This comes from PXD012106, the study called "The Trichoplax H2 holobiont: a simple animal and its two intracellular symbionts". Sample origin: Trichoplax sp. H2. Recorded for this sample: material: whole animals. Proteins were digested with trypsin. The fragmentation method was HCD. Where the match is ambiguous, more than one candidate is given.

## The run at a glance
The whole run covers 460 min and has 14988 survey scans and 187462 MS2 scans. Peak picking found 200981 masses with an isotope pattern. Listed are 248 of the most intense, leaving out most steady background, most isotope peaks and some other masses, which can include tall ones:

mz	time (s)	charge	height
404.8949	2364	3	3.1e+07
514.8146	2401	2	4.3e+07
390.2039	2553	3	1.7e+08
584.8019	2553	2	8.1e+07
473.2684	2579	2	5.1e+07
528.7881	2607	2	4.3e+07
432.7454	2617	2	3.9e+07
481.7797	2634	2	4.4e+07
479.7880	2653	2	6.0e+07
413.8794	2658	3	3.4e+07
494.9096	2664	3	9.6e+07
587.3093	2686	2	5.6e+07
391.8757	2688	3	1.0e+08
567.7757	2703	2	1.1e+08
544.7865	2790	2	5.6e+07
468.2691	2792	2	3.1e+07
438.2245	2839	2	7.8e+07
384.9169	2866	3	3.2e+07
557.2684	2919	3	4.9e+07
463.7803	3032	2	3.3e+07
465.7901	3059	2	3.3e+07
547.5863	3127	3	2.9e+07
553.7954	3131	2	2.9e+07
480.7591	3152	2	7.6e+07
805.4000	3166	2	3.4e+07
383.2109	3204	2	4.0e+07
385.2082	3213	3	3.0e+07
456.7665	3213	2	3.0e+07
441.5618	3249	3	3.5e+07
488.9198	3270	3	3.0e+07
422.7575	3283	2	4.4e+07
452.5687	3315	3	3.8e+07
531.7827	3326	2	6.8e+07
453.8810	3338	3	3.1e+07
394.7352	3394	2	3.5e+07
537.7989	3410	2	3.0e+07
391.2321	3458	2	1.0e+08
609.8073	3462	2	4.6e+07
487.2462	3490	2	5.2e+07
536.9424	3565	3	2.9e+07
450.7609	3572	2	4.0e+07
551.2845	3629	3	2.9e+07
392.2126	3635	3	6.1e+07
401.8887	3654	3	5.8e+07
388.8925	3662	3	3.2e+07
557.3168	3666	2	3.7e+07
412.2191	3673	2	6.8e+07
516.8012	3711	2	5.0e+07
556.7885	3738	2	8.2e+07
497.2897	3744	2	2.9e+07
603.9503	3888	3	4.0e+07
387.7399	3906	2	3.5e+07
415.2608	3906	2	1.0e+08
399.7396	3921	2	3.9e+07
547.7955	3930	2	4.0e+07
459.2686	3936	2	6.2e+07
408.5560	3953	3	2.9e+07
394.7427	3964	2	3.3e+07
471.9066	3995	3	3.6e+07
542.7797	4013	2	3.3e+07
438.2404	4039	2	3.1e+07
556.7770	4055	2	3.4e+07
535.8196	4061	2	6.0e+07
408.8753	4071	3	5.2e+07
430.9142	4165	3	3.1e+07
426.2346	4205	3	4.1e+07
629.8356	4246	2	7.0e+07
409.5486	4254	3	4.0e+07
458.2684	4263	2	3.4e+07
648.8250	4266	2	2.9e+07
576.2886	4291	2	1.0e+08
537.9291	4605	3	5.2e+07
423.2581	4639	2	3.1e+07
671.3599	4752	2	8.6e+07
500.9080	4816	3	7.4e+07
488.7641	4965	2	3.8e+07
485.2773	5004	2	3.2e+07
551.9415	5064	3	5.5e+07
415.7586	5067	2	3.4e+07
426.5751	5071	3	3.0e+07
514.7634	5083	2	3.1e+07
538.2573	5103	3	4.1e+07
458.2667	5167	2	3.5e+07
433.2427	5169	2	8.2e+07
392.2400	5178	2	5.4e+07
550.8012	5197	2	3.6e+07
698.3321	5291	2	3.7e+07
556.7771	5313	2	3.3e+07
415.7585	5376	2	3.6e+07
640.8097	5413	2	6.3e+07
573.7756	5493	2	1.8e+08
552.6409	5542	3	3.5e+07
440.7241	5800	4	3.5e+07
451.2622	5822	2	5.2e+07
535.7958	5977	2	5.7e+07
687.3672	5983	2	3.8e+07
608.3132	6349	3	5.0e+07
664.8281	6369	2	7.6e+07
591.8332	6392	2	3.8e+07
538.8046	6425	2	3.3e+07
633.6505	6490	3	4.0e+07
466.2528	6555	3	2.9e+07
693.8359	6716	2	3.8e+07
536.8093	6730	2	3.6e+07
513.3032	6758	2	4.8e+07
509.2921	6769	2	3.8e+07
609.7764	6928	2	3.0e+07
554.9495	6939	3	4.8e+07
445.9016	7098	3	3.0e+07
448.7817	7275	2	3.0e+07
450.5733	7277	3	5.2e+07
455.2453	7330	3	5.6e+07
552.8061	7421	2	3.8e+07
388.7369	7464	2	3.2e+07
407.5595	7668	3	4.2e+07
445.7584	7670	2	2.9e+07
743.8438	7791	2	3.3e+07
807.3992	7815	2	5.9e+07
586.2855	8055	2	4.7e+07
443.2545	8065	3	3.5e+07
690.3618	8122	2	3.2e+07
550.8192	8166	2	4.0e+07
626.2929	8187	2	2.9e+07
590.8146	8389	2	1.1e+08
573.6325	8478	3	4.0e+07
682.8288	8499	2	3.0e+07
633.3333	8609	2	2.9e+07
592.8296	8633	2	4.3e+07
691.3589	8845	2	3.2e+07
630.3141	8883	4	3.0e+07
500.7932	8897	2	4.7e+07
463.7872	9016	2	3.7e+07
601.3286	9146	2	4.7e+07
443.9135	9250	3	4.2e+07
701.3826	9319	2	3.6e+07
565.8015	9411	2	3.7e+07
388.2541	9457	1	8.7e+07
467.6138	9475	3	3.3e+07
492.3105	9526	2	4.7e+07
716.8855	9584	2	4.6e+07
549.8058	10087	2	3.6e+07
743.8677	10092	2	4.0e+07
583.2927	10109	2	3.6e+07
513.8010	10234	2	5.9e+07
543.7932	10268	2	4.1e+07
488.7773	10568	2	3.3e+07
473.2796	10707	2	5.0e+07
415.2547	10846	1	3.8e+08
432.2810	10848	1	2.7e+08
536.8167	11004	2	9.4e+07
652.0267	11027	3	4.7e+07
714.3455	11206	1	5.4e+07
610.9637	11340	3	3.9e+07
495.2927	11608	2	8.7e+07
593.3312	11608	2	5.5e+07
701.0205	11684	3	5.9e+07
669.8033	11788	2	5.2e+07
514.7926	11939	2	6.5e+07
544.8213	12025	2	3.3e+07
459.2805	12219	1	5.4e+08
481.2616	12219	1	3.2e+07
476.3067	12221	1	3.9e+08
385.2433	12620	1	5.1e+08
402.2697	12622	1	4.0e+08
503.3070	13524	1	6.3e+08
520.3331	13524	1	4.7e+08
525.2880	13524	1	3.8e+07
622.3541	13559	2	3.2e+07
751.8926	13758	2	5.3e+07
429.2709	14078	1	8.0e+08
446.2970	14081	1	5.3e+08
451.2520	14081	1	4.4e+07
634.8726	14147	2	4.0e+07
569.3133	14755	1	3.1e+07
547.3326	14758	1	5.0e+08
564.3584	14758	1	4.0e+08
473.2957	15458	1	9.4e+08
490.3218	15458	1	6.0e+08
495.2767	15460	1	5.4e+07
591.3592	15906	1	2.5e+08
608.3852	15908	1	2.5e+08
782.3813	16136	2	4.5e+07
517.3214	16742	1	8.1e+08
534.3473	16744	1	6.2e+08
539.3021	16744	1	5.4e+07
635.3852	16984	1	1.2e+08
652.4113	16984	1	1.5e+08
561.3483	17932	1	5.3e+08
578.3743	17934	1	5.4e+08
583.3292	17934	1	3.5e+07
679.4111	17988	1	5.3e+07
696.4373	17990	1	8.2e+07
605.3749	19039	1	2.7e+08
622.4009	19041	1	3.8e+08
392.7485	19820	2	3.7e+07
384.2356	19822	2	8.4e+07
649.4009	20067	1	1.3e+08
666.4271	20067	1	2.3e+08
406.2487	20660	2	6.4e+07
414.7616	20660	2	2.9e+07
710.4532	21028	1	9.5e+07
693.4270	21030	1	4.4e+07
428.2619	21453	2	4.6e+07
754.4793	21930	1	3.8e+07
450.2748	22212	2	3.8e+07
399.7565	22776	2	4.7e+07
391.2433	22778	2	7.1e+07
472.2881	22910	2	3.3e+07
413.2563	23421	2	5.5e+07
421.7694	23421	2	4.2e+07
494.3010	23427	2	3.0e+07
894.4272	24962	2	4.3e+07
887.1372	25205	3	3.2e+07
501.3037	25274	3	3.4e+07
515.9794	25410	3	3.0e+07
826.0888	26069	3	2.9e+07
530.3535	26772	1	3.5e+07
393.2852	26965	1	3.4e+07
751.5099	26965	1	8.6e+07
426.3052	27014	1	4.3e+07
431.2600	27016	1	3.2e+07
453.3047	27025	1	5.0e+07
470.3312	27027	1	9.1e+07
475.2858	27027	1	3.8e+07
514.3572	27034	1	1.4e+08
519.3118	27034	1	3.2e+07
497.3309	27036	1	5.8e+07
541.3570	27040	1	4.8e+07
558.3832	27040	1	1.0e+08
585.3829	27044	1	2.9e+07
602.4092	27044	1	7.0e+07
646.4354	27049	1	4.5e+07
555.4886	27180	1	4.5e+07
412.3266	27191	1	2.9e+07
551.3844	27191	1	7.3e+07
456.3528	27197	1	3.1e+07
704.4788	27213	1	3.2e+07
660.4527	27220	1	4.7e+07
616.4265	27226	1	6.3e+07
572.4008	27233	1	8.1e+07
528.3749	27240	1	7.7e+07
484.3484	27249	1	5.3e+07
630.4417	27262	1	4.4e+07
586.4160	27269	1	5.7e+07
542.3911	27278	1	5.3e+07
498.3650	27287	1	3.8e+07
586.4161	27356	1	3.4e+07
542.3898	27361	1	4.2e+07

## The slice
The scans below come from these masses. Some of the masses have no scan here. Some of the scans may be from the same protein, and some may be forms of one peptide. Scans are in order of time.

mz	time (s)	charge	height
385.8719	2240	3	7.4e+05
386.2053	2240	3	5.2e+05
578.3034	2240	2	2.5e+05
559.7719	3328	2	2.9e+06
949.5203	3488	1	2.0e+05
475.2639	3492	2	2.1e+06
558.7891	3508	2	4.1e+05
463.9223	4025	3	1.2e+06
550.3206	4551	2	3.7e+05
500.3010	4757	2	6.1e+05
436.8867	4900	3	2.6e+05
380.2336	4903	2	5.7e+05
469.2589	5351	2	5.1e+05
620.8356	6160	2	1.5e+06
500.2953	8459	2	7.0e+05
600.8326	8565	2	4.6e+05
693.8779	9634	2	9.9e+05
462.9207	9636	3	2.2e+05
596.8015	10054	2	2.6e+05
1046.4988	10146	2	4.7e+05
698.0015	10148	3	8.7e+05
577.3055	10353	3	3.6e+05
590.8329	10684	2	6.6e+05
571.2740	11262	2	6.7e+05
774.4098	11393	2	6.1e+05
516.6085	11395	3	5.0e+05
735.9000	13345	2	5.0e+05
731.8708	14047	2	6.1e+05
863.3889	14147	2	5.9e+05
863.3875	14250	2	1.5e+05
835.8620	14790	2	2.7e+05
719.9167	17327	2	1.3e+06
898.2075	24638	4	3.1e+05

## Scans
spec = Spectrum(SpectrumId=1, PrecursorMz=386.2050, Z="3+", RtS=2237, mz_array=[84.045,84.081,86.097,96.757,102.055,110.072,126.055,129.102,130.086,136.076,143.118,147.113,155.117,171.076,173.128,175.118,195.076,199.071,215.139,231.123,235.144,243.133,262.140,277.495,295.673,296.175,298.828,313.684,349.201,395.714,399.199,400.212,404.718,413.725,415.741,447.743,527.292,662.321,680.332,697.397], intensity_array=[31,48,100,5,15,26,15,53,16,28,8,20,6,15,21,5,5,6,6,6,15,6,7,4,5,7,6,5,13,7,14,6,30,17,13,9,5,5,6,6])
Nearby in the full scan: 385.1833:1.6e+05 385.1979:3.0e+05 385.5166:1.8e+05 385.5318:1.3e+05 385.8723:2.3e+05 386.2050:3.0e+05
Assigned peaks: 84.045 is immonium E-H2O, 84.081 is immonium K-NH3, 86.097 is immonium L/I, 102.055 is a1, 110.072 is immonium H, 129.102 is y1-H2O, 130.086 is y1-NH3, 147.113 is y1, 199.071 is b2-H2O, 215.139 is internal IE-CO, 243.133 is internal IE, 262.140 is y2, 313.684 is y5(2+), 349.201 is y6(2+), 399.199 is y3, 404.718 is y7-H2O(2+), 413.725 is y7(2+), 447.743 is b8(2+), 527.292 is y4, 697.397 is y6
Sequence: ESIEAVKHDK selected as M+1 (99%)
Protein: Uncharacterized protein (TRIADDRAFT_63838, B3RUY3, Trichoplax adhaerens)

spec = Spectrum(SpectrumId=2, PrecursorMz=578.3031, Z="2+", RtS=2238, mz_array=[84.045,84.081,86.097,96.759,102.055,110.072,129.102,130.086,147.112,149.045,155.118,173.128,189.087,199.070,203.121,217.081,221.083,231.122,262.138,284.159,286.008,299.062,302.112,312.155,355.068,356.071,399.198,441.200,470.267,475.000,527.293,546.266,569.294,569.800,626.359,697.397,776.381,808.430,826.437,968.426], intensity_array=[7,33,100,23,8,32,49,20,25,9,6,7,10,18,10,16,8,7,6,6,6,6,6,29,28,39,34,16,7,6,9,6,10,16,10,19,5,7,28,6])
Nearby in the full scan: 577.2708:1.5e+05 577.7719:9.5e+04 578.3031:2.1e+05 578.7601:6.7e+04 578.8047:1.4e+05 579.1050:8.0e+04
Assigned peaks: 84.045 is immonium E-H2O, 84.081 is immonium K-NH3, 86.097 is immonium L/I, 102.055 is a1, 110.072 is immonium H, 129.102 is y1-H2O, 130.086 is y1-NH3, 147.112 is y1, 189.087 is a2, 199.070 is b2-H2O, 217.081 is b2, 262.138 is y2, 312.155 is b3-H2O, 399.198 is y3, 441.200 is b4-H2O, 470.267 is y8(2+), 527.293 is y4, 569.294 is parent-H2O(2+), 626.359 is y5, 697.397 is y6, 808.430 is y7-H2O, 826.437 is y7
Sequence: ESIEAVKHDK (99%)
Protein: Uncharacterized protein (TRIADDRAFT_63838, B3RUY3, Trichoplax adhaerens)

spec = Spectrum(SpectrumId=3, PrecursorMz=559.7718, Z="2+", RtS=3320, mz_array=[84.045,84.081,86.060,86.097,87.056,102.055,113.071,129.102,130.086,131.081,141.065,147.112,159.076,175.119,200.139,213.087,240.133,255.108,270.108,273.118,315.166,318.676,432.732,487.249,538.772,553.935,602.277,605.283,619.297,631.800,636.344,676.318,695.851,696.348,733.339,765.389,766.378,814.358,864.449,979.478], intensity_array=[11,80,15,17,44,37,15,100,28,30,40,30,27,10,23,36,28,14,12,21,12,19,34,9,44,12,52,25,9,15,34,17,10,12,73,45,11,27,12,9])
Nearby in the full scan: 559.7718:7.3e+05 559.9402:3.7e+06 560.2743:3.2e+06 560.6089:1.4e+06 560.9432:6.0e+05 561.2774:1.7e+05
Assigned peaks: 86.097 is immonium L/I, 87.056 is immonium N, 131.081 is a2, 141.065 is b2-H2O, 159.076 is b2, 175.119 is y1, 255.108 is b3-H2O, 273.118 is b3, 605.283 is y5, 676.318 is y6, 733.339 is y7, 766.378 is b9-H2O
Sequence: GTNIGAGNVC[Carbamidomethyl]R (99%)
Protein: Uncharacterized protein (TRIADDRAFT_55382, B3RUR3, Trichoplax adhaerens)
Apparently also in the isolation window: GTEKADPDVEFRGEK (3+), giving 147.112 is y1, 487.249 is b5, 602.277 is b6, 636.344 is y5, 765.389 is y6, 814.358 is b8, 979.478 is y8

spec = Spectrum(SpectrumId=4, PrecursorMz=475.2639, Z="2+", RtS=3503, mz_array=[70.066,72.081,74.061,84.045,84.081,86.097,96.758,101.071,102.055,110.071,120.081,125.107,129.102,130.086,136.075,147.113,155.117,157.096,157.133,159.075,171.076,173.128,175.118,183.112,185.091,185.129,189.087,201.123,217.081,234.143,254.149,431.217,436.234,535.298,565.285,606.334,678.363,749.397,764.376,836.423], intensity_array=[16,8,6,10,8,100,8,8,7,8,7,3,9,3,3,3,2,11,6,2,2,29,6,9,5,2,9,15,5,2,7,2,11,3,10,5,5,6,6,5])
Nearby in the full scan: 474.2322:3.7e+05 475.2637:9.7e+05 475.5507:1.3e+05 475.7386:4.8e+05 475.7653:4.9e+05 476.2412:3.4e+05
Assigned peaks: 74.061 is immonium T, 84.045 is immonium E-H2O, 84.081 is immonium K-NH3, 86.097 is immonium L/I, 102.055 is immonium E, 129.102 is y1-H2O, 130.086 is y1-NH3, 147.113 is y1, 157.133 is internal AI-CO, 159.075 is internal SA, 171.076 is internal TS-H2O, 173.128 is a2, 183.112 is b2-H2O, 185.129 is internal AI, 189.087 is internal TS, 201.123 is b2, 234.143 is y2, 254.149 is b3-H2O, 436.234 is y4, 565.285 is y5, 678.363 is y6, 749.397 is y7, 836.423 is y8
Sequence: LSAIETTSK (99%)
Protein: Uncharacterized protein (TRIADDRAFT_55382, B3RUR3, Trichoplax adhaerens)

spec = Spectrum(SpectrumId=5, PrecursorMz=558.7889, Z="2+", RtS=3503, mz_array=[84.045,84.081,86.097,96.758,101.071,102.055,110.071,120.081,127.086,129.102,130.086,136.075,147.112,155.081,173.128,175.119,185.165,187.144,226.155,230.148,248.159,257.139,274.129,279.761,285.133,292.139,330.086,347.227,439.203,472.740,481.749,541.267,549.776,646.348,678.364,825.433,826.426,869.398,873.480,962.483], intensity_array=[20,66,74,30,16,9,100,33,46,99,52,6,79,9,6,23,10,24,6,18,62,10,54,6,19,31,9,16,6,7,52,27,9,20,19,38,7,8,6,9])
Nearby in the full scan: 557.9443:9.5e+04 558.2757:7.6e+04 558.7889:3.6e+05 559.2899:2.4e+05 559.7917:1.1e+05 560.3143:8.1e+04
Assigned peaks: 84.045 is immonium E-H2O, 84.081 is immonium K-NH3, 102.055 is immonium E, 110.071 is immonium H, 120.081 is immonium F, 127.086 is a2, 129.102 is y1-H2O, 130.086 is y1-NH3, 147.112 is y1, 155.081 is b2, 230.148 is y2-H2O, 248.159 is y2, 257.139 is internal HF-CO, 274.129 is b3-H2O, 285.133 is internal HF, 292.139 is b3, 347.227 is y3, 439.203 is b4, 472.740 is y8-H2O(2+), 481.749 is y8(2+), 549.776 is parent-H2O(2+), 678.364 is y6, 825.433 is y7, 962.483 is y8
Sequence: GPHFTTEVTK (99%)
Protein: phenylalanine--tRNA ligase (TRIADDRAFT_27353, B3S1P5, Trichoplax adhaerens)

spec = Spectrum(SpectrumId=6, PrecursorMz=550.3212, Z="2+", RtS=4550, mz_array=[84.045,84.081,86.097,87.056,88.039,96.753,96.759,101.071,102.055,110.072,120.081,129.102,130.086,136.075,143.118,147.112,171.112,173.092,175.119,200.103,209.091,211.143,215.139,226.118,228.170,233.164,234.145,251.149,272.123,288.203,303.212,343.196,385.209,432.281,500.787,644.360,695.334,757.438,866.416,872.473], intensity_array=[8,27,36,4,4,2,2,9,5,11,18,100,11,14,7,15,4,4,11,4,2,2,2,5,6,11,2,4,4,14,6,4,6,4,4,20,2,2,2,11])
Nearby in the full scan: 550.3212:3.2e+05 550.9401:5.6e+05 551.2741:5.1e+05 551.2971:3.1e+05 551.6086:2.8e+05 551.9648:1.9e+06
Assigned peaks: 84.081 is immonium K-NH3, 86.097 is immonium L/I, 88.039 is immonium D, 129.102 is y1-H2O, 130.086 is y1-NH3, 147.112 is y1, 211.143 is b2-NH3, 228.170 is b2, 343.196 is b3, 432.281 is y4, 500.787 is y9(2+), 644.360 is y6, 757.438 is y7, 872.473 is y8
Sequence: VKDIPDATLK (99%)
Protein: phenylalanine--tRNA ligase (TRIADDRAFT_27353, B3S1P5, Trichoplax adhaerens)

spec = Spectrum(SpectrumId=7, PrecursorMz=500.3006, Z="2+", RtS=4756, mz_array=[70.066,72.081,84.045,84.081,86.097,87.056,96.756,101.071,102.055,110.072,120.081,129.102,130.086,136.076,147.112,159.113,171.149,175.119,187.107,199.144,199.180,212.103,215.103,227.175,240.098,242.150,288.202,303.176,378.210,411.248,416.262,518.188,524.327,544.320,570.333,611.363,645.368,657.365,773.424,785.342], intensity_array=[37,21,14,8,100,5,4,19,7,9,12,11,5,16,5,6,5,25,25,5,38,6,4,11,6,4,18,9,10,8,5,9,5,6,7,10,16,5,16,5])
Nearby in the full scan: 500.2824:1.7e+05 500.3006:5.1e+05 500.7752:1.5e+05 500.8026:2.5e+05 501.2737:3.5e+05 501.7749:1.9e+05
Assigned peaks: 84.045 is immonium Q-NH3, 86.097 is immonium L/I, 101.071 is immonium Q, 175.119 is y1, 199.180 is a2, 227.175 is b2, 242.150 is internal LQ, 303.176 is y2, 378.210 is y6-H2O(2+), 416.262 is y3, 544.320 is y4, 645.368 is y5, 773.424 is y6
Sequence: LLQTQIQR (99%)
Protein: Uncharacterized protein (TRIADDRAFT_52412, B3RIB2, Trichoplax adhaerens)

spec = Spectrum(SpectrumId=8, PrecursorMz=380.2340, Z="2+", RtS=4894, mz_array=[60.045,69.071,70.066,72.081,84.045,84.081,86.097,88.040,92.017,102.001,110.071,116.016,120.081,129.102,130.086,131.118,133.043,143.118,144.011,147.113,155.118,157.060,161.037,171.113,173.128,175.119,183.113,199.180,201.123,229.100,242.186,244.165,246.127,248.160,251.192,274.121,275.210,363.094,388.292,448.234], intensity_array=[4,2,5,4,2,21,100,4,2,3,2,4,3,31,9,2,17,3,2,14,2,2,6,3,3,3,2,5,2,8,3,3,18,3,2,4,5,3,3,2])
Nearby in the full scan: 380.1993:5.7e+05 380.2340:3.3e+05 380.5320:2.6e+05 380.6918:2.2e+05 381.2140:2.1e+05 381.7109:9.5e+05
Assigned peaks: 72.081 is immonium V, 84.045 is immonium E-H2O, 84.081 is immonium K-NH3, 86.097 is immonium L/I, 129.102 is y1-H2O, 130.086 is y1-NH3, 143.118 is a2, 147.113 is y1, 171.113 is b2, 248.160 is y2
Sequence: LGLVETK (85%)
Protein: Uncharacterized protein (TRIADDRAFT_63838, B3RUY3, Trichoplax adhaerens)

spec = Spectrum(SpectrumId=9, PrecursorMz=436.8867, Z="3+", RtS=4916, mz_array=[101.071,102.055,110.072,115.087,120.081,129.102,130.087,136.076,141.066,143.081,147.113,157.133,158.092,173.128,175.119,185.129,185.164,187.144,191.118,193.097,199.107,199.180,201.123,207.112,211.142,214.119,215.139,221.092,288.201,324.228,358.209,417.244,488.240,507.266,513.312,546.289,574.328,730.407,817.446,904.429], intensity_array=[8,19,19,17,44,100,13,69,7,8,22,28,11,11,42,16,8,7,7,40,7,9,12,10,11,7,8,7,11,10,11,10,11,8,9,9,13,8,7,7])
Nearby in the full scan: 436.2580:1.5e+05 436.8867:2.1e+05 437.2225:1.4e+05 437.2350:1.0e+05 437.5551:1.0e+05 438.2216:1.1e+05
Assigned peaks: 102.055 is immonium E, 129.102 is y1-H2O, 130.087 is y1-NH3, 136.076 is immonium Y, 147.113 is y1, 193.097 is a2, 221.092 is b2, 488.240 is y8(2+), 904.429 is y7
Sequence: GYLADEDEIRK (90%)
Protein: Large ribosomal subunit protein uL15m (TRIADDRAFT_21981, B3RSF4, Trichoplax adhaerens)

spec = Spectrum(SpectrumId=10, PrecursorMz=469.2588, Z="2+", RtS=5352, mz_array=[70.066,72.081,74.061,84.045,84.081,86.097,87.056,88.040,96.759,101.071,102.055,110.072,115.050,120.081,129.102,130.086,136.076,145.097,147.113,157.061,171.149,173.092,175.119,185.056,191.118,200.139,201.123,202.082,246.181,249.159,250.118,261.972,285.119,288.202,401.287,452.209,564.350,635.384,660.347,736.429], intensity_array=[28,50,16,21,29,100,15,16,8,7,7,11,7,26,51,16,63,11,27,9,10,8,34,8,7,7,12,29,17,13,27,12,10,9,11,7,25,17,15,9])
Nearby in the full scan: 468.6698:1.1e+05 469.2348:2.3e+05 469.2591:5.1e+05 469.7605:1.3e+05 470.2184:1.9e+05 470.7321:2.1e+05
Assigned peaks: 74.061 is immonium T, 86.097 is immonium L/I, 87.056 is immonium N, 136.076 is immonium Y, 175.119 is y1, 185.056 is b2-NH3, 202.082 is b2, 285.119 is b3-H2O, 288.202 is y2, 401.287 is y3, 564.350 is y4, 635.384 is y5, 736.429 is y6
Sequence: SNTAYILR (99%)
Protein: Uncharacterized protein (TRIADDRAFT_55382, B3RUR3, Trichoplax adhaerens)

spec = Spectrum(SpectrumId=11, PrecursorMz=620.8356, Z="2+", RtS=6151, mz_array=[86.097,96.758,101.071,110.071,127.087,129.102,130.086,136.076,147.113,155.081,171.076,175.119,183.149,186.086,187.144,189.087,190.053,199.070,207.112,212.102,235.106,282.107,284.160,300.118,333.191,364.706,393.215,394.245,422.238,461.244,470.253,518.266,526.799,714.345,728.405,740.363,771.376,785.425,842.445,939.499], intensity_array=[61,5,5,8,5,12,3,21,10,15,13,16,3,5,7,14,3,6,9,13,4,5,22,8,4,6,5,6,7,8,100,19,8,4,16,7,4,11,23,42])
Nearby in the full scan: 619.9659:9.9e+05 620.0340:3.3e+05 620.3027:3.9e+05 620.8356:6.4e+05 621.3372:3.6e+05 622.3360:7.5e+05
Assigned peaks: 86.097 is immonium L/I, 101.071 is immonium Q, 127.087 is internal PG-CO, 155.081 is internal PG, 171.076 is b2-H2O, 175.119 is y1, 186.086 is internal GQ, 189.087 is b2, 212.102 is internal PGG, 284.160 is b3-H2O, 364.706 is y7(2+), 393.215 is y8(2+), 422.238 is internal PGGPI, 461.244 is y4, 470.253 is y10(2+), 518.266 is y5, 526.799 is y11(2+), 728.405 is y7, 785.425 is y8, 842.445 is y9, 939.499 is y10
Sequence: STLPGGPIGGQTR (99%)
Protein: SURF1-like protein (TRIADDRAFT_63643, B3RP07, Trichoplax adhaerens)

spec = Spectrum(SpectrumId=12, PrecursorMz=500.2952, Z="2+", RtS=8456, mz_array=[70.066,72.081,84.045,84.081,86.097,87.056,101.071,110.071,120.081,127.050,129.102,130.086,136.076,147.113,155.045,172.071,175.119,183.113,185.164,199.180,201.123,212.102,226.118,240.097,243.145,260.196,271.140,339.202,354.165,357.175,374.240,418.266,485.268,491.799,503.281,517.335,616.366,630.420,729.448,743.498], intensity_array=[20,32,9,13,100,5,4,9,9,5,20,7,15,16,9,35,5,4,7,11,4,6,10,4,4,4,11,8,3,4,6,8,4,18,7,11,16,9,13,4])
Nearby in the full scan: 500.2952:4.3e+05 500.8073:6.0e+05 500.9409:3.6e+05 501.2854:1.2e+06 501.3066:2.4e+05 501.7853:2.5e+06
Assigned peaks: 72.081 is immonium V, 84.045 is immonium E-H2O, 84.081 is immonium K-NH3, 86.097 is immonium L/I, 87.056 is immonium N, 129.102 is y1-H2O, 130.086 is y1-NH3, 147.113 is y1, 155.045 is b2-NH3, 172.071 is b2, 243.145 is a3, 260.196 is y2, 271.140 is b3, 357.175 is internal IEN, 374.240 is y3, 485.268 is y4-H2O, 503.281 is y4, 616.366 is y5, 729.448 is y6
Sequence: GNVLIENLK (99%)
Protein: Uncharacterized protein (TRIADDRAFT_55382, B3RUR3, Trichoplax adhaerens)

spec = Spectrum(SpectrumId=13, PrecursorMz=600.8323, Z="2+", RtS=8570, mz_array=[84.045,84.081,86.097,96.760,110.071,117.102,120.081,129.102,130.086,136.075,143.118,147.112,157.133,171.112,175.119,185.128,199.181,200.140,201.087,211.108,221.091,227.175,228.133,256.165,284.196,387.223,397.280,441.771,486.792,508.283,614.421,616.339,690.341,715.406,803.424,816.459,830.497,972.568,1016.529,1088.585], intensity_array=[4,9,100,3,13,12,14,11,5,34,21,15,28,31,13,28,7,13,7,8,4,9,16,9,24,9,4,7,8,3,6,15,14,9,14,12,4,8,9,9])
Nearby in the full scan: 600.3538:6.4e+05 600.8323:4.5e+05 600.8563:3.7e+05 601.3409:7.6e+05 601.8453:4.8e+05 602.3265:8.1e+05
Assigned peaks: 84.045 is immonium E-H2O, 86.097 is immonium L/I, 157.133 is a2, 175.119 is y1, 185.128 is b2, 256.165 is b3, 616.339 is y5, 715.406 is y6, 816.459 is y7, 1016.529 is y9
Sequence: ALAETVIQEAR (99%)
Protein: N-acetyltransferase domain-containing protein (TRIADDRAFT_7695, B3SCE6, Trichoplax adhaerens)
Apparently also in the isolation window: AVLLIGEQGTAK (2+), giving 147.112 is y1, 171.112 is b2, 284.196 is b3, 397.280 is b4, 690.341 is y7, 803.424 is y8

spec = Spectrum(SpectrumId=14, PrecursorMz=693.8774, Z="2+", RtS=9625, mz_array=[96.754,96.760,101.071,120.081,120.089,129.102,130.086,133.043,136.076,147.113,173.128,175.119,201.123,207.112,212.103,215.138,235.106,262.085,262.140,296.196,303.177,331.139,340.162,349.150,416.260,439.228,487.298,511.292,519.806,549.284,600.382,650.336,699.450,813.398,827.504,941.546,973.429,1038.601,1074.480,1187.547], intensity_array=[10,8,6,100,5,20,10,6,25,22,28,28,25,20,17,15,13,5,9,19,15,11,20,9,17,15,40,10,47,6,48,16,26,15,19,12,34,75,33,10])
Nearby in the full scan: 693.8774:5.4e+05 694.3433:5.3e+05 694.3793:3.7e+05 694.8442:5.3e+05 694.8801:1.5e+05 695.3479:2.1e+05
Assigned peaks: 101.071 is immonium Q, 120.081 is immonium F, 175.119 is y1, 207.112 is a2, 212.103 is internal NP, 235.106 is b2, 303.177 is y2, 331.139 is b3-H2O, 340.162 is internal PNQ, 349.150 is b3, 416.260 is y3, 439.228 is internal PNQV, 487.298 is y4, 511.292 is y9-NH3(2+), 519.806 is y9(2+), 600.382 is y5, 699.450 is y6, 827.504 is y7, 941.546 is y8, 1038.601 is y9
Sequence: FSNPNQVIALQR (99%)
Protein: Uncharacterized protein (TRIADDRAFT_55382, B3RUR3, Trichoplax adhaerens)
Apparently also in the isolation window: LSLTC[Carbamidomethyl]YTTSVDK (2+), giving 147.113 is y1, 201.123 is b2, 262.140 is y2, 549.284 is y5, 650.336 is y6, 813.398 is y7, 973.429 is y8, 1074.480 is y9

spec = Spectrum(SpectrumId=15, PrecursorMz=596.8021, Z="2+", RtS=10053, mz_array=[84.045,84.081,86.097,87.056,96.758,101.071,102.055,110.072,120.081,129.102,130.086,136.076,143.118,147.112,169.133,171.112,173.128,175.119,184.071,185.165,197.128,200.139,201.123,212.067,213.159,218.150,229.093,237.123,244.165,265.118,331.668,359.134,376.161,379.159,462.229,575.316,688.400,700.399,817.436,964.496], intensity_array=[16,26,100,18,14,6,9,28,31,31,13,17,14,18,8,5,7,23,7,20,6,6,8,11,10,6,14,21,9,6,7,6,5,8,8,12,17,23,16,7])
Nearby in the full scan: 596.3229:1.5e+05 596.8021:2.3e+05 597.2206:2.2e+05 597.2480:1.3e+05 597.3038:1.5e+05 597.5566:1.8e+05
Assigned peaks: 84.045 is immonium E-H2O, 86.097 is immonium L/I, 87.056 is a1, 102.055 is immonium E, 120.081 is immonium F, 175.119 is y1, 212.067 is b2-NH3, 229.093 is b2, 359.134 is b3-NH3, 376.161 is b3, 462.229 is y4, 575.316 is y5, 688.400 is y6, 817.436 is y7, 964.496 is y8
Sequence: NNFELLTADR (99%)
Protein: Ribosomal RNA small subunit methyltransferase NEP1 (TRIADDRAFT_30169, B3S6B2, Trichoplax adhaerens)

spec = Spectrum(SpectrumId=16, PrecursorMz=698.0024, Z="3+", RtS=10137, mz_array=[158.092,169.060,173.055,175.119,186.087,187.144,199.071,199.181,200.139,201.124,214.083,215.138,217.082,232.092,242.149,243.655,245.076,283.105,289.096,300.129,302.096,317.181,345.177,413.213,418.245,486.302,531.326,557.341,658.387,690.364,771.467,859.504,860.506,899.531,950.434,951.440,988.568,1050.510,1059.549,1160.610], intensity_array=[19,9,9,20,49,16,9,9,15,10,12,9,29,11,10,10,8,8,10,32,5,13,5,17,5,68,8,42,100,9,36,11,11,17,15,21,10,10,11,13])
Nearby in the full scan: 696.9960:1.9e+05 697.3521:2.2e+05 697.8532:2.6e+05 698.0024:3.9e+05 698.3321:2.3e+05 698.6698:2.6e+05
Assigned peaks: 158.092 is a2, 169.060 is b2-NH3, 175.119 is y1, 186.087 is b2, 187.144 is internal LT-CO, 215.138 is internal LT, 242.149 is internal QL, 243.655 is y4(2+), 283.105 is b3-NH3, 289.096 is internal C[Carbamidomethyl]Q, 300.129 is b3, 413.213 is b4, 486.302 is y4, 557.341 is y5, 658.387 is y6, 771.467 is y7, 899.531 is y8, 1059.549 is y9, 1160.610 is y10
Sequence: NANIGSGTC[Carbamidomethyl]GTC[Carbamidomethyl]QLTAPLTR (99%)
Protein: Uncharacterized protein (TRIADDRAFT_55382, B3RUR3, Trichoplax adhaerens)

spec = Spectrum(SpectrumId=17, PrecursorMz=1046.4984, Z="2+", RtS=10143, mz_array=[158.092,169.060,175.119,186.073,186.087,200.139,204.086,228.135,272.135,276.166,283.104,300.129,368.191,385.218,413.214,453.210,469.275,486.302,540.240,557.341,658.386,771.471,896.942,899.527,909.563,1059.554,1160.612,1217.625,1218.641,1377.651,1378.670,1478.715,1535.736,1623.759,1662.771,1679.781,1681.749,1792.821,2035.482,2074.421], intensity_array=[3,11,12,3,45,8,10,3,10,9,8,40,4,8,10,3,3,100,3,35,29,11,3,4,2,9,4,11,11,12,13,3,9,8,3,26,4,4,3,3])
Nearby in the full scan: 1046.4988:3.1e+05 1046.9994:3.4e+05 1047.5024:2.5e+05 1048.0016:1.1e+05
Same neutral mass as scan 16, in a different charge state and at about the same time. Shared peaks include scan 16's y1, y4, y5, y6, y7, y8, y9 and y10.
Assigned peaks: 158.092 is a2, 169.060 is b2-NH3, 175.119 is y1, 186.087 is b2, 200.139 is internal NI-CO, 228.135 is internal NI, 272.135 is a3, 276.166 is y2, 283.104 is b3-NH3, 300.129 is b3, 385.218 is a4, 413.214 is b4, 453.210 is b5-NH3, 469.275 is y4-NH3, 486.302 is y4, 540.240 is b6-NH3, 557.341 is y5, 658.386 is y6, 771.471 is y7, 896.942 is y17(2+), 899.527 is y8, 1059.554 is y9, 1160.612 is y10, 1217.625 is y11, 1377.651 is y12, 1478.715 is y13, 1535.736 is y14, 1662.771 is y16-NH3, 1679.781 is y16
Sequence: NANIGSGTC[Carbamidomethyl]GTC[Carbamidomethyl]QLTAPLTR (99%)
Protein: Uncharacterized protein (TRIADDRAFT_55382, B3RUR3, Trichoplax adhaerens)

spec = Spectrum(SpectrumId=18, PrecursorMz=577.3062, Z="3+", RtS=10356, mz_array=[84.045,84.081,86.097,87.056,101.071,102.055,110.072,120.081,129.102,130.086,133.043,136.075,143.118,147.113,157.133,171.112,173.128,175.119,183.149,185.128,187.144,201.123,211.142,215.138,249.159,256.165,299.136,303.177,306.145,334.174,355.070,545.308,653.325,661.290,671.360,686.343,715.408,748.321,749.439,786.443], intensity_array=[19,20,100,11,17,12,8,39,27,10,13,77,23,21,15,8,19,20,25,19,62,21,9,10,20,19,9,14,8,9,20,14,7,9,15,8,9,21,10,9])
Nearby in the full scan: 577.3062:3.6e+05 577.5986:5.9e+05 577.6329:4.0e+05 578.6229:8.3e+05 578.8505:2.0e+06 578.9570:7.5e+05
Assigned peaks: 84.045 is immonium Q-NH3, 84.081 is immonium K-NH3, 86.097 is immonium L/I, 87.056 is immonium N, 101.071 is immonium Q, 110.072 is immonium H, 129.102 is y1-H2O, 130.086 is y1-NH3, 136.075 is immonium Y, 147.113 is y1, 187.144 is a2, 215.138 is b2, 653.325 is y11(2+)
Sequence: TIPLDSQNYHLTSLK (60%)
Protein: Uncharacterized protein (TRIADDRAFT_55382, B3RUR3, Trichoplax adhaerens), if the peptide is right
Apparently also in the isolation window: GIYYLGC[Carbamidomethyl]GVSGGEDGAR (3+), giving 171.112 is b2, 175.119 is y1, 303.177 is y3, 334.174 is b3, 661.290 is y7, 748.321 is y8

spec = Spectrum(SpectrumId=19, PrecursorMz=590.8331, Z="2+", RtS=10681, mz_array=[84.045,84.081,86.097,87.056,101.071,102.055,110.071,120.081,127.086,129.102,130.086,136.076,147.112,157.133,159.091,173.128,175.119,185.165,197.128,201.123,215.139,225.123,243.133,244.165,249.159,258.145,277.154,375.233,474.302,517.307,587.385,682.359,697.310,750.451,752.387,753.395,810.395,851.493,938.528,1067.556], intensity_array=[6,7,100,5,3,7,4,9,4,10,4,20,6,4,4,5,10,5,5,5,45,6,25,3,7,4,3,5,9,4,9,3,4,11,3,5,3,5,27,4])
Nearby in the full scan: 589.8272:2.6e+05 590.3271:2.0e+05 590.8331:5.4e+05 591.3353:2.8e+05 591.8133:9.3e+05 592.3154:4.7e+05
Assigned peaks: 84.045 is immonium E-H2O, 86.097 is immonium L/I, 102.055 is immonium E, 136.076 is immonium Y, 173.128 is internal SL-CO, 175.119 is y1, 201.123 is internal SL, 215.139 is a2, 225.123 is b2-H2O, 243.133 is b2, 249.159 is internal YI-CO, 277.154 is internal YI, 375.233 is y3, 474.302 is y4, 587.385 is y5, 750.451 is y6, 851.493 is y7, 938.528 is y8, 1067.556 is y9
Sequence: IESTYIVSLR (99%)
Protein: Uncharacterized protein (TRIADDRAFT_55382, B3RUR3, Trichoplax adhaerens)

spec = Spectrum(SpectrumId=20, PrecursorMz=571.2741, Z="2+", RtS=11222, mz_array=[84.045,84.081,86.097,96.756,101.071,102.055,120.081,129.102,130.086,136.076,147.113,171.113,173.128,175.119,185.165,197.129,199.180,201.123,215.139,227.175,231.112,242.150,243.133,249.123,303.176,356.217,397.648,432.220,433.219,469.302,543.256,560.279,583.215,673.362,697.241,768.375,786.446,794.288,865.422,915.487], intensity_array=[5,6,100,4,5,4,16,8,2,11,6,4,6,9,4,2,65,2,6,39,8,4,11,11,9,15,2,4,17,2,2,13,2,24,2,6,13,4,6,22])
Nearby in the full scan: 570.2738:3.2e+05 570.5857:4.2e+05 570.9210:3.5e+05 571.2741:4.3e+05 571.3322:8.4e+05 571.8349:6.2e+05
Assigned peaks: 84.045 is immonium E-H2O, 84.081 is immonium K-NH3, 86.097 is immonium L/I, 102.055 is a1, 120.081 is immonium F, 129.102 is y1-H2O, 130.086 is y1-NH3, 136.076 is immonium Y, 147.113 is y1, 249.123 is a2, 433.219 is y7(2+), 768.375 is y6, 865.422 is y7
Sequence: EFPTDYLEK (90%)
Protein: phenylalanine--tRNA ligase (TRIADDRAFT_27353, B3S1P5, Trichoplax adhaerens)
Apparently also in the isolation window: LLEILQEQR (2+), giving 175.119 is y1, 227.175 is b2, 303.176 is y2, 356.217 is b3, 432.220 is y3, 469.302 is b4, 560.279 is y4, 673.362 is y5, 786.446 is y6, 915.487 is y7

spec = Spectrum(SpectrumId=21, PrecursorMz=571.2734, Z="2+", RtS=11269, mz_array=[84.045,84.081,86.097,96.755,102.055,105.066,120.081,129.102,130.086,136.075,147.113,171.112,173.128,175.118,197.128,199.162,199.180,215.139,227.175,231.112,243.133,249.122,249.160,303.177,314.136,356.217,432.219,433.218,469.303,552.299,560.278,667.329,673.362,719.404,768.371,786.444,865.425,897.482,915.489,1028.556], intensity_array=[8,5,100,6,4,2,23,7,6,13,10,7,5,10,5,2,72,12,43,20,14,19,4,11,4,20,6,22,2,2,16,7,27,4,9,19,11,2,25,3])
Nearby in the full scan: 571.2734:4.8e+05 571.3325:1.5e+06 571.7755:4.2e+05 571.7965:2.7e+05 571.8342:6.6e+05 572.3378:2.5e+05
Same precursor as scan 20. Recurring here: that scan's y1, y6, y7 and y7(2+).
Assigned peaks: 84.045 is immonium E-H2O, 84.081 is immonium K-NH3, 86.097 is immonium L/I, 102.055 is a1, 120.081 is immonium F, 129.102 is y1-H2O, 130.086 is y1-NH3, 136.075 is immonium Y, 147.113 is y1, 249.122 is a2, 433.218 is y7(2+), 552.299 is y4, 667.329 is y5, 768.371 is y6, 865.425 is y7
Sequence: EFPTDYLEK (99%)
Protein: phenylalanine--tRNA ligase (TRIADDRAFT_27353, B3S1P5, Trichoplax adhaerens)
Apparently also in the isolation window: LLEILQEQR (2+), giving 175.118 is y1, 227.175 is b2, 303.177 is y2, 356.217 is b3, 432.219 is y3, 469.303 is b4, 560.278 is y4, 673.362 is y5, 786.444 is y6, 915.489 is y7

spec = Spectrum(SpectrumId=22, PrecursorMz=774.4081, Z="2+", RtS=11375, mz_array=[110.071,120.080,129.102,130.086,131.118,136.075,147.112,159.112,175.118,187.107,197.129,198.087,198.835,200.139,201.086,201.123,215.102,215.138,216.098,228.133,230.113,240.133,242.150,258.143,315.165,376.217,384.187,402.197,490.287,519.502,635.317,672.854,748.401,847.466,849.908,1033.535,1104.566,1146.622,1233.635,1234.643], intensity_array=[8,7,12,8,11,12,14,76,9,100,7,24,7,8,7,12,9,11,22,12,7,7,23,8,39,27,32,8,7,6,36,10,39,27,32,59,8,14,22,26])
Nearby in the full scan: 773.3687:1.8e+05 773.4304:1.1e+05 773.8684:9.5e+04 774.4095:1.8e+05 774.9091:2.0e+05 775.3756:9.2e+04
Assigned peaks: 129.102 is y1-H2O, 130.086 is y1-NH3, 147.112 is y1, 159.112 is a2, 187.107 is b2, 198.087 is internal QS-H2O, 200.139 is internal VQ-CO, 201.123 is internal SL, 216.098 is internal QS, 228.133 is internal VQ, 230.113 is internal TQ, 258.143 is y2-NH3, 315.165 is b3, 376.217 is y3, 384.187 is b4-H2O, 402.197 is b4, 635.317 is y5, 672.854 is y12-NH3(2+), 748.401 is y6, 847.466 is y7, 1033.535 is y9, 1146.622 is y10, 1233.635 is y11, 1234.643 is y11+i
Sequence: SVQSLGEVIC[Carbamidomethyl]VTQK (99%)
Protein: phenylalanine--tRNA ligase (TRIADDRAFT_27353, B3S1P5, Trichoplax adhaerens)

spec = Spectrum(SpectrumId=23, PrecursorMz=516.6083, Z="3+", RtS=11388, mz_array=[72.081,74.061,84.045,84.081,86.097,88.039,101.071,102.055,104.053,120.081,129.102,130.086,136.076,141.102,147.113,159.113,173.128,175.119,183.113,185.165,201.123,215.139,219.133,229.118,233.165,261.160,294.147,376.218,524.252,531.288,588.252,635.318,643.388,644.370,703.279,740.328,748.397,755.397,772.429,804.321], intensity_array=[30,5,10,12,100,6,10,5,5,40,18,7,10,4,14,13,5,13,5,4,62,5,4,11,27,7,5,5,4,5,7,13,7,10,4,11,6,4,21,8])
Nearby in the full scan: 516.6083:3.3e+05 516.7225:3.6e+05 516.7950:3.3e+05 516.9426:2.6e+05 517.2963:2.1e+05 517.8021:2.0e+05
The same neutral mass as scan 22, in a different charge state and at about the same time. Shared peaks include that scan's y1, y3, y5 and y6.
Assigned peaks: 72.081 is immonium V, 74.061 is y1(2+), 84.045 is immonium E-H2O, 84.081 is immonium K-NH3, 86.097 is immonium L/I, 101.071 is immonium Q, 102.055 is immonium E, 129.102 is y1-H2O, 130.086 is y1-NH3, 147.113 is y1, 159.113 is a2, 376.218 is y3, 635.318 is y5, 748.397 is y6
Sequence: SVQSLGEVIC[Carbamidomethyl]VTQK (90%)
Protein: phenylalanine--tRNA ligase (TRIADDRAFT_27353, B3S1P5, Trichoplax adhaerens)

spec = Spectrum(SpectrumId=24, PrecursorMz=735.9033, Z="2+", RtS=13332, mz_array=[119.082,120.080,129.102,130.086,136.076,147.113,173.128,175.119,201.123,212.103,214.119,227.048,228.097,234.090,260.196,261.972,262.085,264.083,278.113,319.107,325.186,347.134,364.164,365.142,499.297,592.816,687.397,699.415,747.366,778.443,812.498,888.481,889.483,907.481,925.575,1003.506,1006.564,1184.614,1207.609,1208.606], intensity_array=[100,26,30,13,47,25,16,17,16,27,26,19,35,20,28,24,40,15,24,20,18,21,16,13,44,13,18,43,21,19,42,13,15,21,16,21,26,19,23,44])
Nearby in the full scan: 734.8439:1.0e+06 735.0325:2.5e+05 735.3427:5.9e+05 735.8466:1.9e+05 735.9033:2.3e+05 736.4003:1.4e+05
Assigned peaks: 175.119 is y1, 499.297 is y4, 699.415 is y6, 812.498 is y7, 925.575 is y8
Sequence: TSNNELISIPNLR (90%)
Protein: Uncharacterized protein (TRIADDRAFT_55382, B3RUR3, Trichoplax adhaerens)

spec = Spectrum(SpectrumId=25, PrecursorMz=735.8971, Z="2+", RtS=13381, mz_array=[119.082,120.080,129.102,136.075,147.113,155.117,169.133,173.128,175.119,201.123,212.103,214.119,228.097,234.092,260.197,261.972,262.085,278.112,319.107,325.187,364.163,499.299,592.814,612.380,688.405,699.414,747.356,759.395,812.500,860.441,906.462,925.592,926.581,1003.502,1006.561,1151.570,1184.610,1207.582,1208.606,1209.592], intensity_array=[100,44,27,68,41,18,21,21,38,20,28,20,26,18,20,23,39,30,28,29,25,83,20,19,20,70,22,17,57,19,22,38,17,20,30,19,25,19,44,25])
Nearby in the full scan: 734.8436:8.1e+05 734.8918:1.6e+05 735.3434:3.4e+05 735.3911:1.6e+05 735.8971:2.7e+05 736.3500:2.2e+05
The same precursor as scan 24. Recurring here: scan 24's y1, y4, y6, y7 and y8.
Assigned peaks: 175.119 is y1, 325.187 is internal IPN, 499.299 is y4, 612.380 is y5, 699.414 is y6, 812.500 is y7, 925.592 is y8
Sequence: TSNNELISIPNLR (99%)
Protein: Uncharacterized protein (TRIADDRAFT_55382, B3RUR3, Trichoplax adhaerens)

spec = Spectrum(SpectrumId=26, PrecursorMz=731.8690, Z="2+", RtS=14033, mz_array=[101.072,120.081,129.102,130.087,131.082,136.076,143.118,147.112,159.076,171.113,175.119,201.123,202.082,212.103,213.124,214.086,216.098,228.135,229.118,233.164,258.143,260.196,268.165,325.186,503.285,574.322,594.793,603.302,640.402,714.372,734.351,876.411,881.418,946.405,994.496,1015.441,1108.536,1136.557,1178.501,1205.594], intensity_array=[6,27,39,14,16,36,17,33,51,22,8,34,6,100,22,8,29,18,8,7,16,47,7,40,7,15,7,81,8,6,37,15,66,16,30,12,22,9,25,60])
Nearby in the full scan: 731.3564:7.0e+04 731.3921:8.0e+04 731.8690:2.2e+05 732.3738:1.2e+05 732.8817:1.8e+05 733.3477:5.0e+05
Assigned peaks: 120.081 is immonium F, 129.102 is y1-H2O, 130.087 is y1-NH3, 131.082 is a2, 143.118 is internal AV-CO, 147.112 is y1, 159.076 is b2, 171.113 is internal AV, 201.123 is internal DL-CO, 212.103 is internal PN, 228.135 is internal NI, 229.118 is internal DL, 258.143 is b3, 260.196 is y2, 268.165 is internal AVP, 325.186 is internal PNI, 503.285 is y5, 574.322 is y6, 594.793 is y11-NH3(2+), 603.302 is y11(2+), 734.351 is y7, 881.418 is y8, 994.496 is y9, 1108.536 is y10, 1205.594 is y11
Sequence: SAVPNIFC[Carbamidomethyl]AGADLK (99%)
Protein: Uncharacterized protein (TRIADDRAFT_63838, B3RUY3, Trichoplax adhaerens)

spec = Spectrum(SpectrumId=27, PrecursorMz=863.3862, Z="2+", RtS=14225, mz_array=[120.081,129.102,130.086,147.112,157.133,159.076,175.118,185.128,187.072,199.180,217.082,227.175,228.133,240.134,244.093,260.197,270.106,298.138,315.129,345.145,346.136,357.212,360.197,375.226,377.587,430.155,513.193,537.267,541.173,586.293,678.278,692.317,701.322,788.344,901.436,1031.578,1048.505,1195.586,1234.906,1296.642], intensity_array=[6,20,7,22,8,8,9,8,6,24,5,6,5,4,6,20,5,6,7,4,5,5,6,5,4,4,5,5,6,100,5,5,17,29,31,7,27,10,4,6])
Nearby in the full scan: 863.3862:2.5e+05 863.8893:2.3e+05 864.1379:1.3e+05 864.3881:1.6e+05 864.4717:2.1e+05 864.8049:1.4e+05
Assigned peaks: 120.081 is immonium F, 159.076 is a2, 175.118 is y1, 187.072 is b2, 217.082 is internal DT, 244.093 is internal QD, 315.129 is b3, 360.197 is y3, 430.155 is b4, 513.193 is b5-H2O, 586.293 is y5, 678.278 is b6, 701.322 is y6, 788.344 is y7, 901.436 is y8, 1048.505 is y9, 1195.586 is y10, 1296.642 is y11
Sequence: DAQDTFFLSDPENAR (99%)
Protein: phenylalanine--tRNA ligase (TRIADDRAFT_27353, B3S1P5, Trichoplax adhaerens)

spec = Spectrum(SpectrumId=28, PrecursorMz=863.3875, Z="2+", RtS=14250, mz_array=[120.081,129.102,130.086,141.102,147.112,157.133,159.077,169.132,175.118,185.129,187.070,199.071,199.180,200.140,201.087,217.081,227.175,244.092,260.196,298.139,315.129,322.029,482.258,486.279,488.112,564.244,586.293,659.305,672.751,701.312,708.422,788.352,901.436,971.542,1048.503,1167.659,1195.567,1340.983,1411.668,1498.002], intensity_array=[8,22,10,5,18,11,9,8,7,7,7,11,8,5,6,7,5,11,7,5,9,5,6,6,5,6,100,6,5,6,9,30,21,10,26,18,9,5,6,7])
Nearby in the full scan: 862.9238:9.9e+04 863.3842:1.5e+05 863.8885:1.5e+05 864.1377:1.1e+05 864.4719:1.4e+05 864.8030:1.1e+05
The same precursor as scan 27 and at about the same time. Recurring here: that scan's b3, y1, y5, y6, y7, y8, y9 and y10.
Assigned peaks: 120.081 is immonium F, 159.077 is a2, 175.118 is y1, 187.070 is b2, 199.071 is internal DT-H2O, 217.081 is internal DT, 244.092 is internal QD, 315.129 is b3, 586.293 is y5, 701.312 is y6, 788.352 is y7, 901.436 is y8, 1048.503 is y9, 1195.567 is y10
Sequence: DAQDTFFLSDPENAR (99%)
Protein: phenylalanine--tRNA ligase (TRIADDRAFT_27353, B3S1P5, Trichoplax adhaerens)

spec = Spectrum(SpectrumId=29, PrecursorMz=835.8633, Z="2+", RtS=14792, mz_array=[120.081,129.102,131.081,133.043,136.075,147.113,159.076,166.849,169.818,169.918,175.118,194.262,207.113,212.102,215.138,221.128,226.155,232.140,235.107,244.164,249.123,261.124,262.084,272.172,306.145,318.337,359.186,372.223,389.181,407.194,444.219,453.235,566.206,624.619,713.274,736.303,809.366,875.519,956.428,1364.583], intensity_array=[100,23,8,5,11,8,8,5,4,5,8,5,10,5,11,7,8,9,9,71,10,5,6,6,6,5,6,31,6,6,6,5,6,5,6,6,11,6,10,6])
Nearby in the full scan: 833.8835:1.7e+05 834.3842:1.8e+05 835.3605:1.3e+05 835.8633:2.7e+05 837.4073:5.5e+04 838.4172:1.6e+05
Assigned peaks: none made
Sequence: no confident match

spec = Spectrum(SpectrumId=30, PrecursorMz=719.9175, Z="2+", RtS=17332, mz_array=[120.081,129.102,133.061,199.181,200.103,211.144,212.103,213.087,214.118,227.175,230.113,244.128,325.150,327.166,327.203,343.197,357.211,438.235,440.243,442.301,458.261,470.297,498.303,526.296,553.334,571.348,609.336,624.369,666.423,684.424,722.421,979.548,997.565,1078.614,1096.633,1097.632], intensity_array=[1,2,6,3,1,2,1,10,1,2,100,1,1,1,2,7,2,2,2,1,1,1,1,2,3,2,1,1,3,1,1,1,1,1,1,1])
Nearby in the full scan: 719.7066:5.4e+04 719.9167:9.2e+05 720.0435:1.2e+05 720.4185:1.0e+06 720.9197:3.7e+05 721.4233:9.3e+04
Assigned peaks: none made
Sequence: no peptide assigned

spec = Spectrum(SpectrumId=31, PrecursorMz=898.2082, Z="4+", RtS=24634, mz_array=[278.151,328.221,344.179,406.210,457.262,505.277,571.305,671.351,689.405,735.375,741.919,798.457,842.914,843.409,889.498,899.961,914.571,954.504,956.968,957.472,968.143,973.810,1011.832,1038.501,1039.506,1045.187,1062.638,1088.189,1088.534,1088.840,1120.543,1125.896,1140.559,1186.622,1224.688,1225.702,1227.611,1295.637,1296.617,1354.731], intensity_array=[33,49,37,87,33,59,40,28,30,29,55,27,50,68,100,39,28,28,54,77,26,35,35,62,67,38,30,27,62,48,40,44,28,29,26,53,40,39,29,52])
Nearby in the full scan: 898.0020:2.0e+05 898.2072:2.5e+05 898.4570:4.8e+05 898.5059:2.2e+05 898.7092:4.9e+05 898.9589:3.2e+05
Assigned peaks: 278.151 is y2, 328.221 is b3, 344.179 is internal LET, 406.210 is y4, 457.262 is b4, 505.277 is y5, 689.405 is y7, 735.375 is y14(2+), 842.914 is y16(2+), 843.409 is y16(2+)+i, 954.504 is y9, 956.968 is y18(2+), 957.472 is y18(2+)+i, 973.810 is y27(3+), 1038.501 is y19(2+), 1045.187 is y29(3+), 1088.189 is y30(3+), 1125.896 is y31(3+), 1140.559 is y11, 1186.622 is b11, 1227.611 is y12, 1295.637 is y24(2+)
Sequence: TILETLSNKGELNTYDLSQELSADHQAIVGAMK (99%)
Protein: phenylalanine--tRNA ligase (TRIADDRAFT_27353, B3S1P5, Trichoplax adhaerens)

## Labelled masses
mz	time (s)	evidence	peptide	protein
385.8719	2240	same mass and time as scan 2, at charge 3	ESIEAVKHDK	Uncharacterized protein (B3RUY3)
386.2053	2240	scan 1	ESIEAVKHDK selected as M+1	Uncharacterized protein (B3RUY3)
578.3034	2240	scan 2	ESIEAVKHDK	Uncharacterized protein (B3RUY3)
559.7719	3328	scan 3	GTNIGAGNVC[Carbamidomethyl]R	Uncharacterized protein (B3RUR3)
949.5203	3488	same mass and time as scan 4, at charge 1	LSAIETTSK	Uncharacterized protein (B3RUR3)
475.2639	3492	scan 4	LSAIETTSK	Uncharacterized protein (B3RUR3)
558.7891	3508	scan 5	GPHFTTEVTK	phenylalanine--tRNA ligase (B3S1P5)
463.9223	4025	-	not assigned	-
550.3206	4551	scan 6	VKDIPDATLK	phenylalanine--tRNA ligase (B3S1P5)
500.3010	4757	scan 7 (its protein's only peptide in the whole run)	LLQTQIQR	Uncharacterized protein (B3RIB2) (rests on one peptide)
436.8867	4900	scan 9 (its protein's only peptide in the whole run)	GYLADEDEIRK	Large ribosomal subunit protein uL15m (B3RSF4) (rests on one peptide)
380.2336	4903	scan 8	LGLVETK	Uncharacterized protein (B3RUY3)
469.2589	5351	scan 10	SNTAYILR	Uncharacterized protein (B3RUR3)
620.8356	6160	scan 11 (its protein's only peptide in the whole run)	STLPGGPIGGQTR	SURF1-like protein (B3RP07) (rests on one peptide)
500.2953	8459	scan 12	GNVLIENLK	Uncharacterized protein (B3RUR3)
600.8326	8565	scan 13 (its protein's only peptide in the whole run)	ALAETVIQEAR	N-acetyltransferase domain-containing protein (B3SCE6) (rests on one peptide)
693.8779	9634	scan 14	FSNPNQVIALQR	Uncharacterized protein (B3RUR3)
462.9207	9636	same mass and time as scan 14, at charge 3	FSNPNQVIALQR	Uncharacterized protein (B3RUR3)
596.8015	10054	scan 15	NNFELLTADR	Ribosomal RNA small subunit methyltransferase NEP1 (B3S6B2)
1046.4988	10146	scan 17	NANIGSGTC[Carbamidomethyl]GTC[Carbamidomethyl]QLTAPLTR	Uncharacterized protein (B3RUR3)
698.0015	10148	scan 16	NANIGSGTC[Carbamidomethyl]GTC[Carbamidomethyl]QLTAPLTR	Uncharacterized protein (B3RUR3)
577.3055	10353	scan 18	TIPLDSQNYHLTSLK (uncertain)	Uncharacterized protein (B3RUR3), if the peptide is right
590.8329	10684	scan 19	IESTYIVSLR	Uncharacterized protein (B3RUR3)
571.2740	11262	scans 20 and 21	EFPTDYLEK	phenylalanine--tRNA ligase (B3S1P5)
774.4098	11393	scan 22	SVQSLGEVIC[Carbamidomethyl]VTQK	phenylalanine--tRNA ligase (B3S1P5)
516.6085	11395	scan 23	SVQSLGEVIC[Carbamidomethyl]VTQK	phenylalanine--tRNA ligase (B3S1P5)
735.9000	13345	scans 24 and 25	TSNNELISIPNLR	Uncharacterized protein (B3RUR3)
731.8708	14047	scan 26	SAVPNIFC[Carbamidomethyl]AGADLK	Uncharacterized protein (B3RUY3)
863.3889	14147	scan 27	DAQDTFFLSDPENAR	phenylalanine--tRNA ligase (B3S1P5)
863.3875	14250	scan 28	DAQDTFFLSDPENAR	phenylalanine--tRNA ligase (B3S1P5)
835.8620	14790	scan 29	not assigned	-
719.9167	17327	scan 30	not assigned	-
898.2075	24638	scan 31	TILETLSNKGELNTYDLSQELSADHQAIVGAMK	phenylalanine--tRNA ligase (B3S1P5)

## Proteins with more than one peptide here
- Scans 1, 2, 8 and 26: 3 peptides of Uncharacterized protein (TRIADDRAFT_63838, B3RUY3, Trichoplax adhaerens). These scans cover residues 90-99, 108-121 and 182-188 of its 316 residues.
- Scans 3, 4, 10, 12, 14, 16, 17, 19, 24 and 25: 8 peptides of Uncharacterized protein (TRIADDRAFT_55382, B3RUR3, Trichoplax adhaerens). These scans cover residues 10-21, 268-276, 309-328, 433-441, 622-632, 639-651, 758-765 and 810-819 of its 973 residues. Scan 18 may belong here too.
- Scans 5, 6, 20, 21, 22, 23, 27, 28 and 31: 6 peptides of phenylalanine--tRNA ligase (TRIADDRAFT_27353, B3S1P5, Trichoplax adhaerens). These scans cover residues 4-50, 144-153, 174-183 and 268-291 of its 496 residues.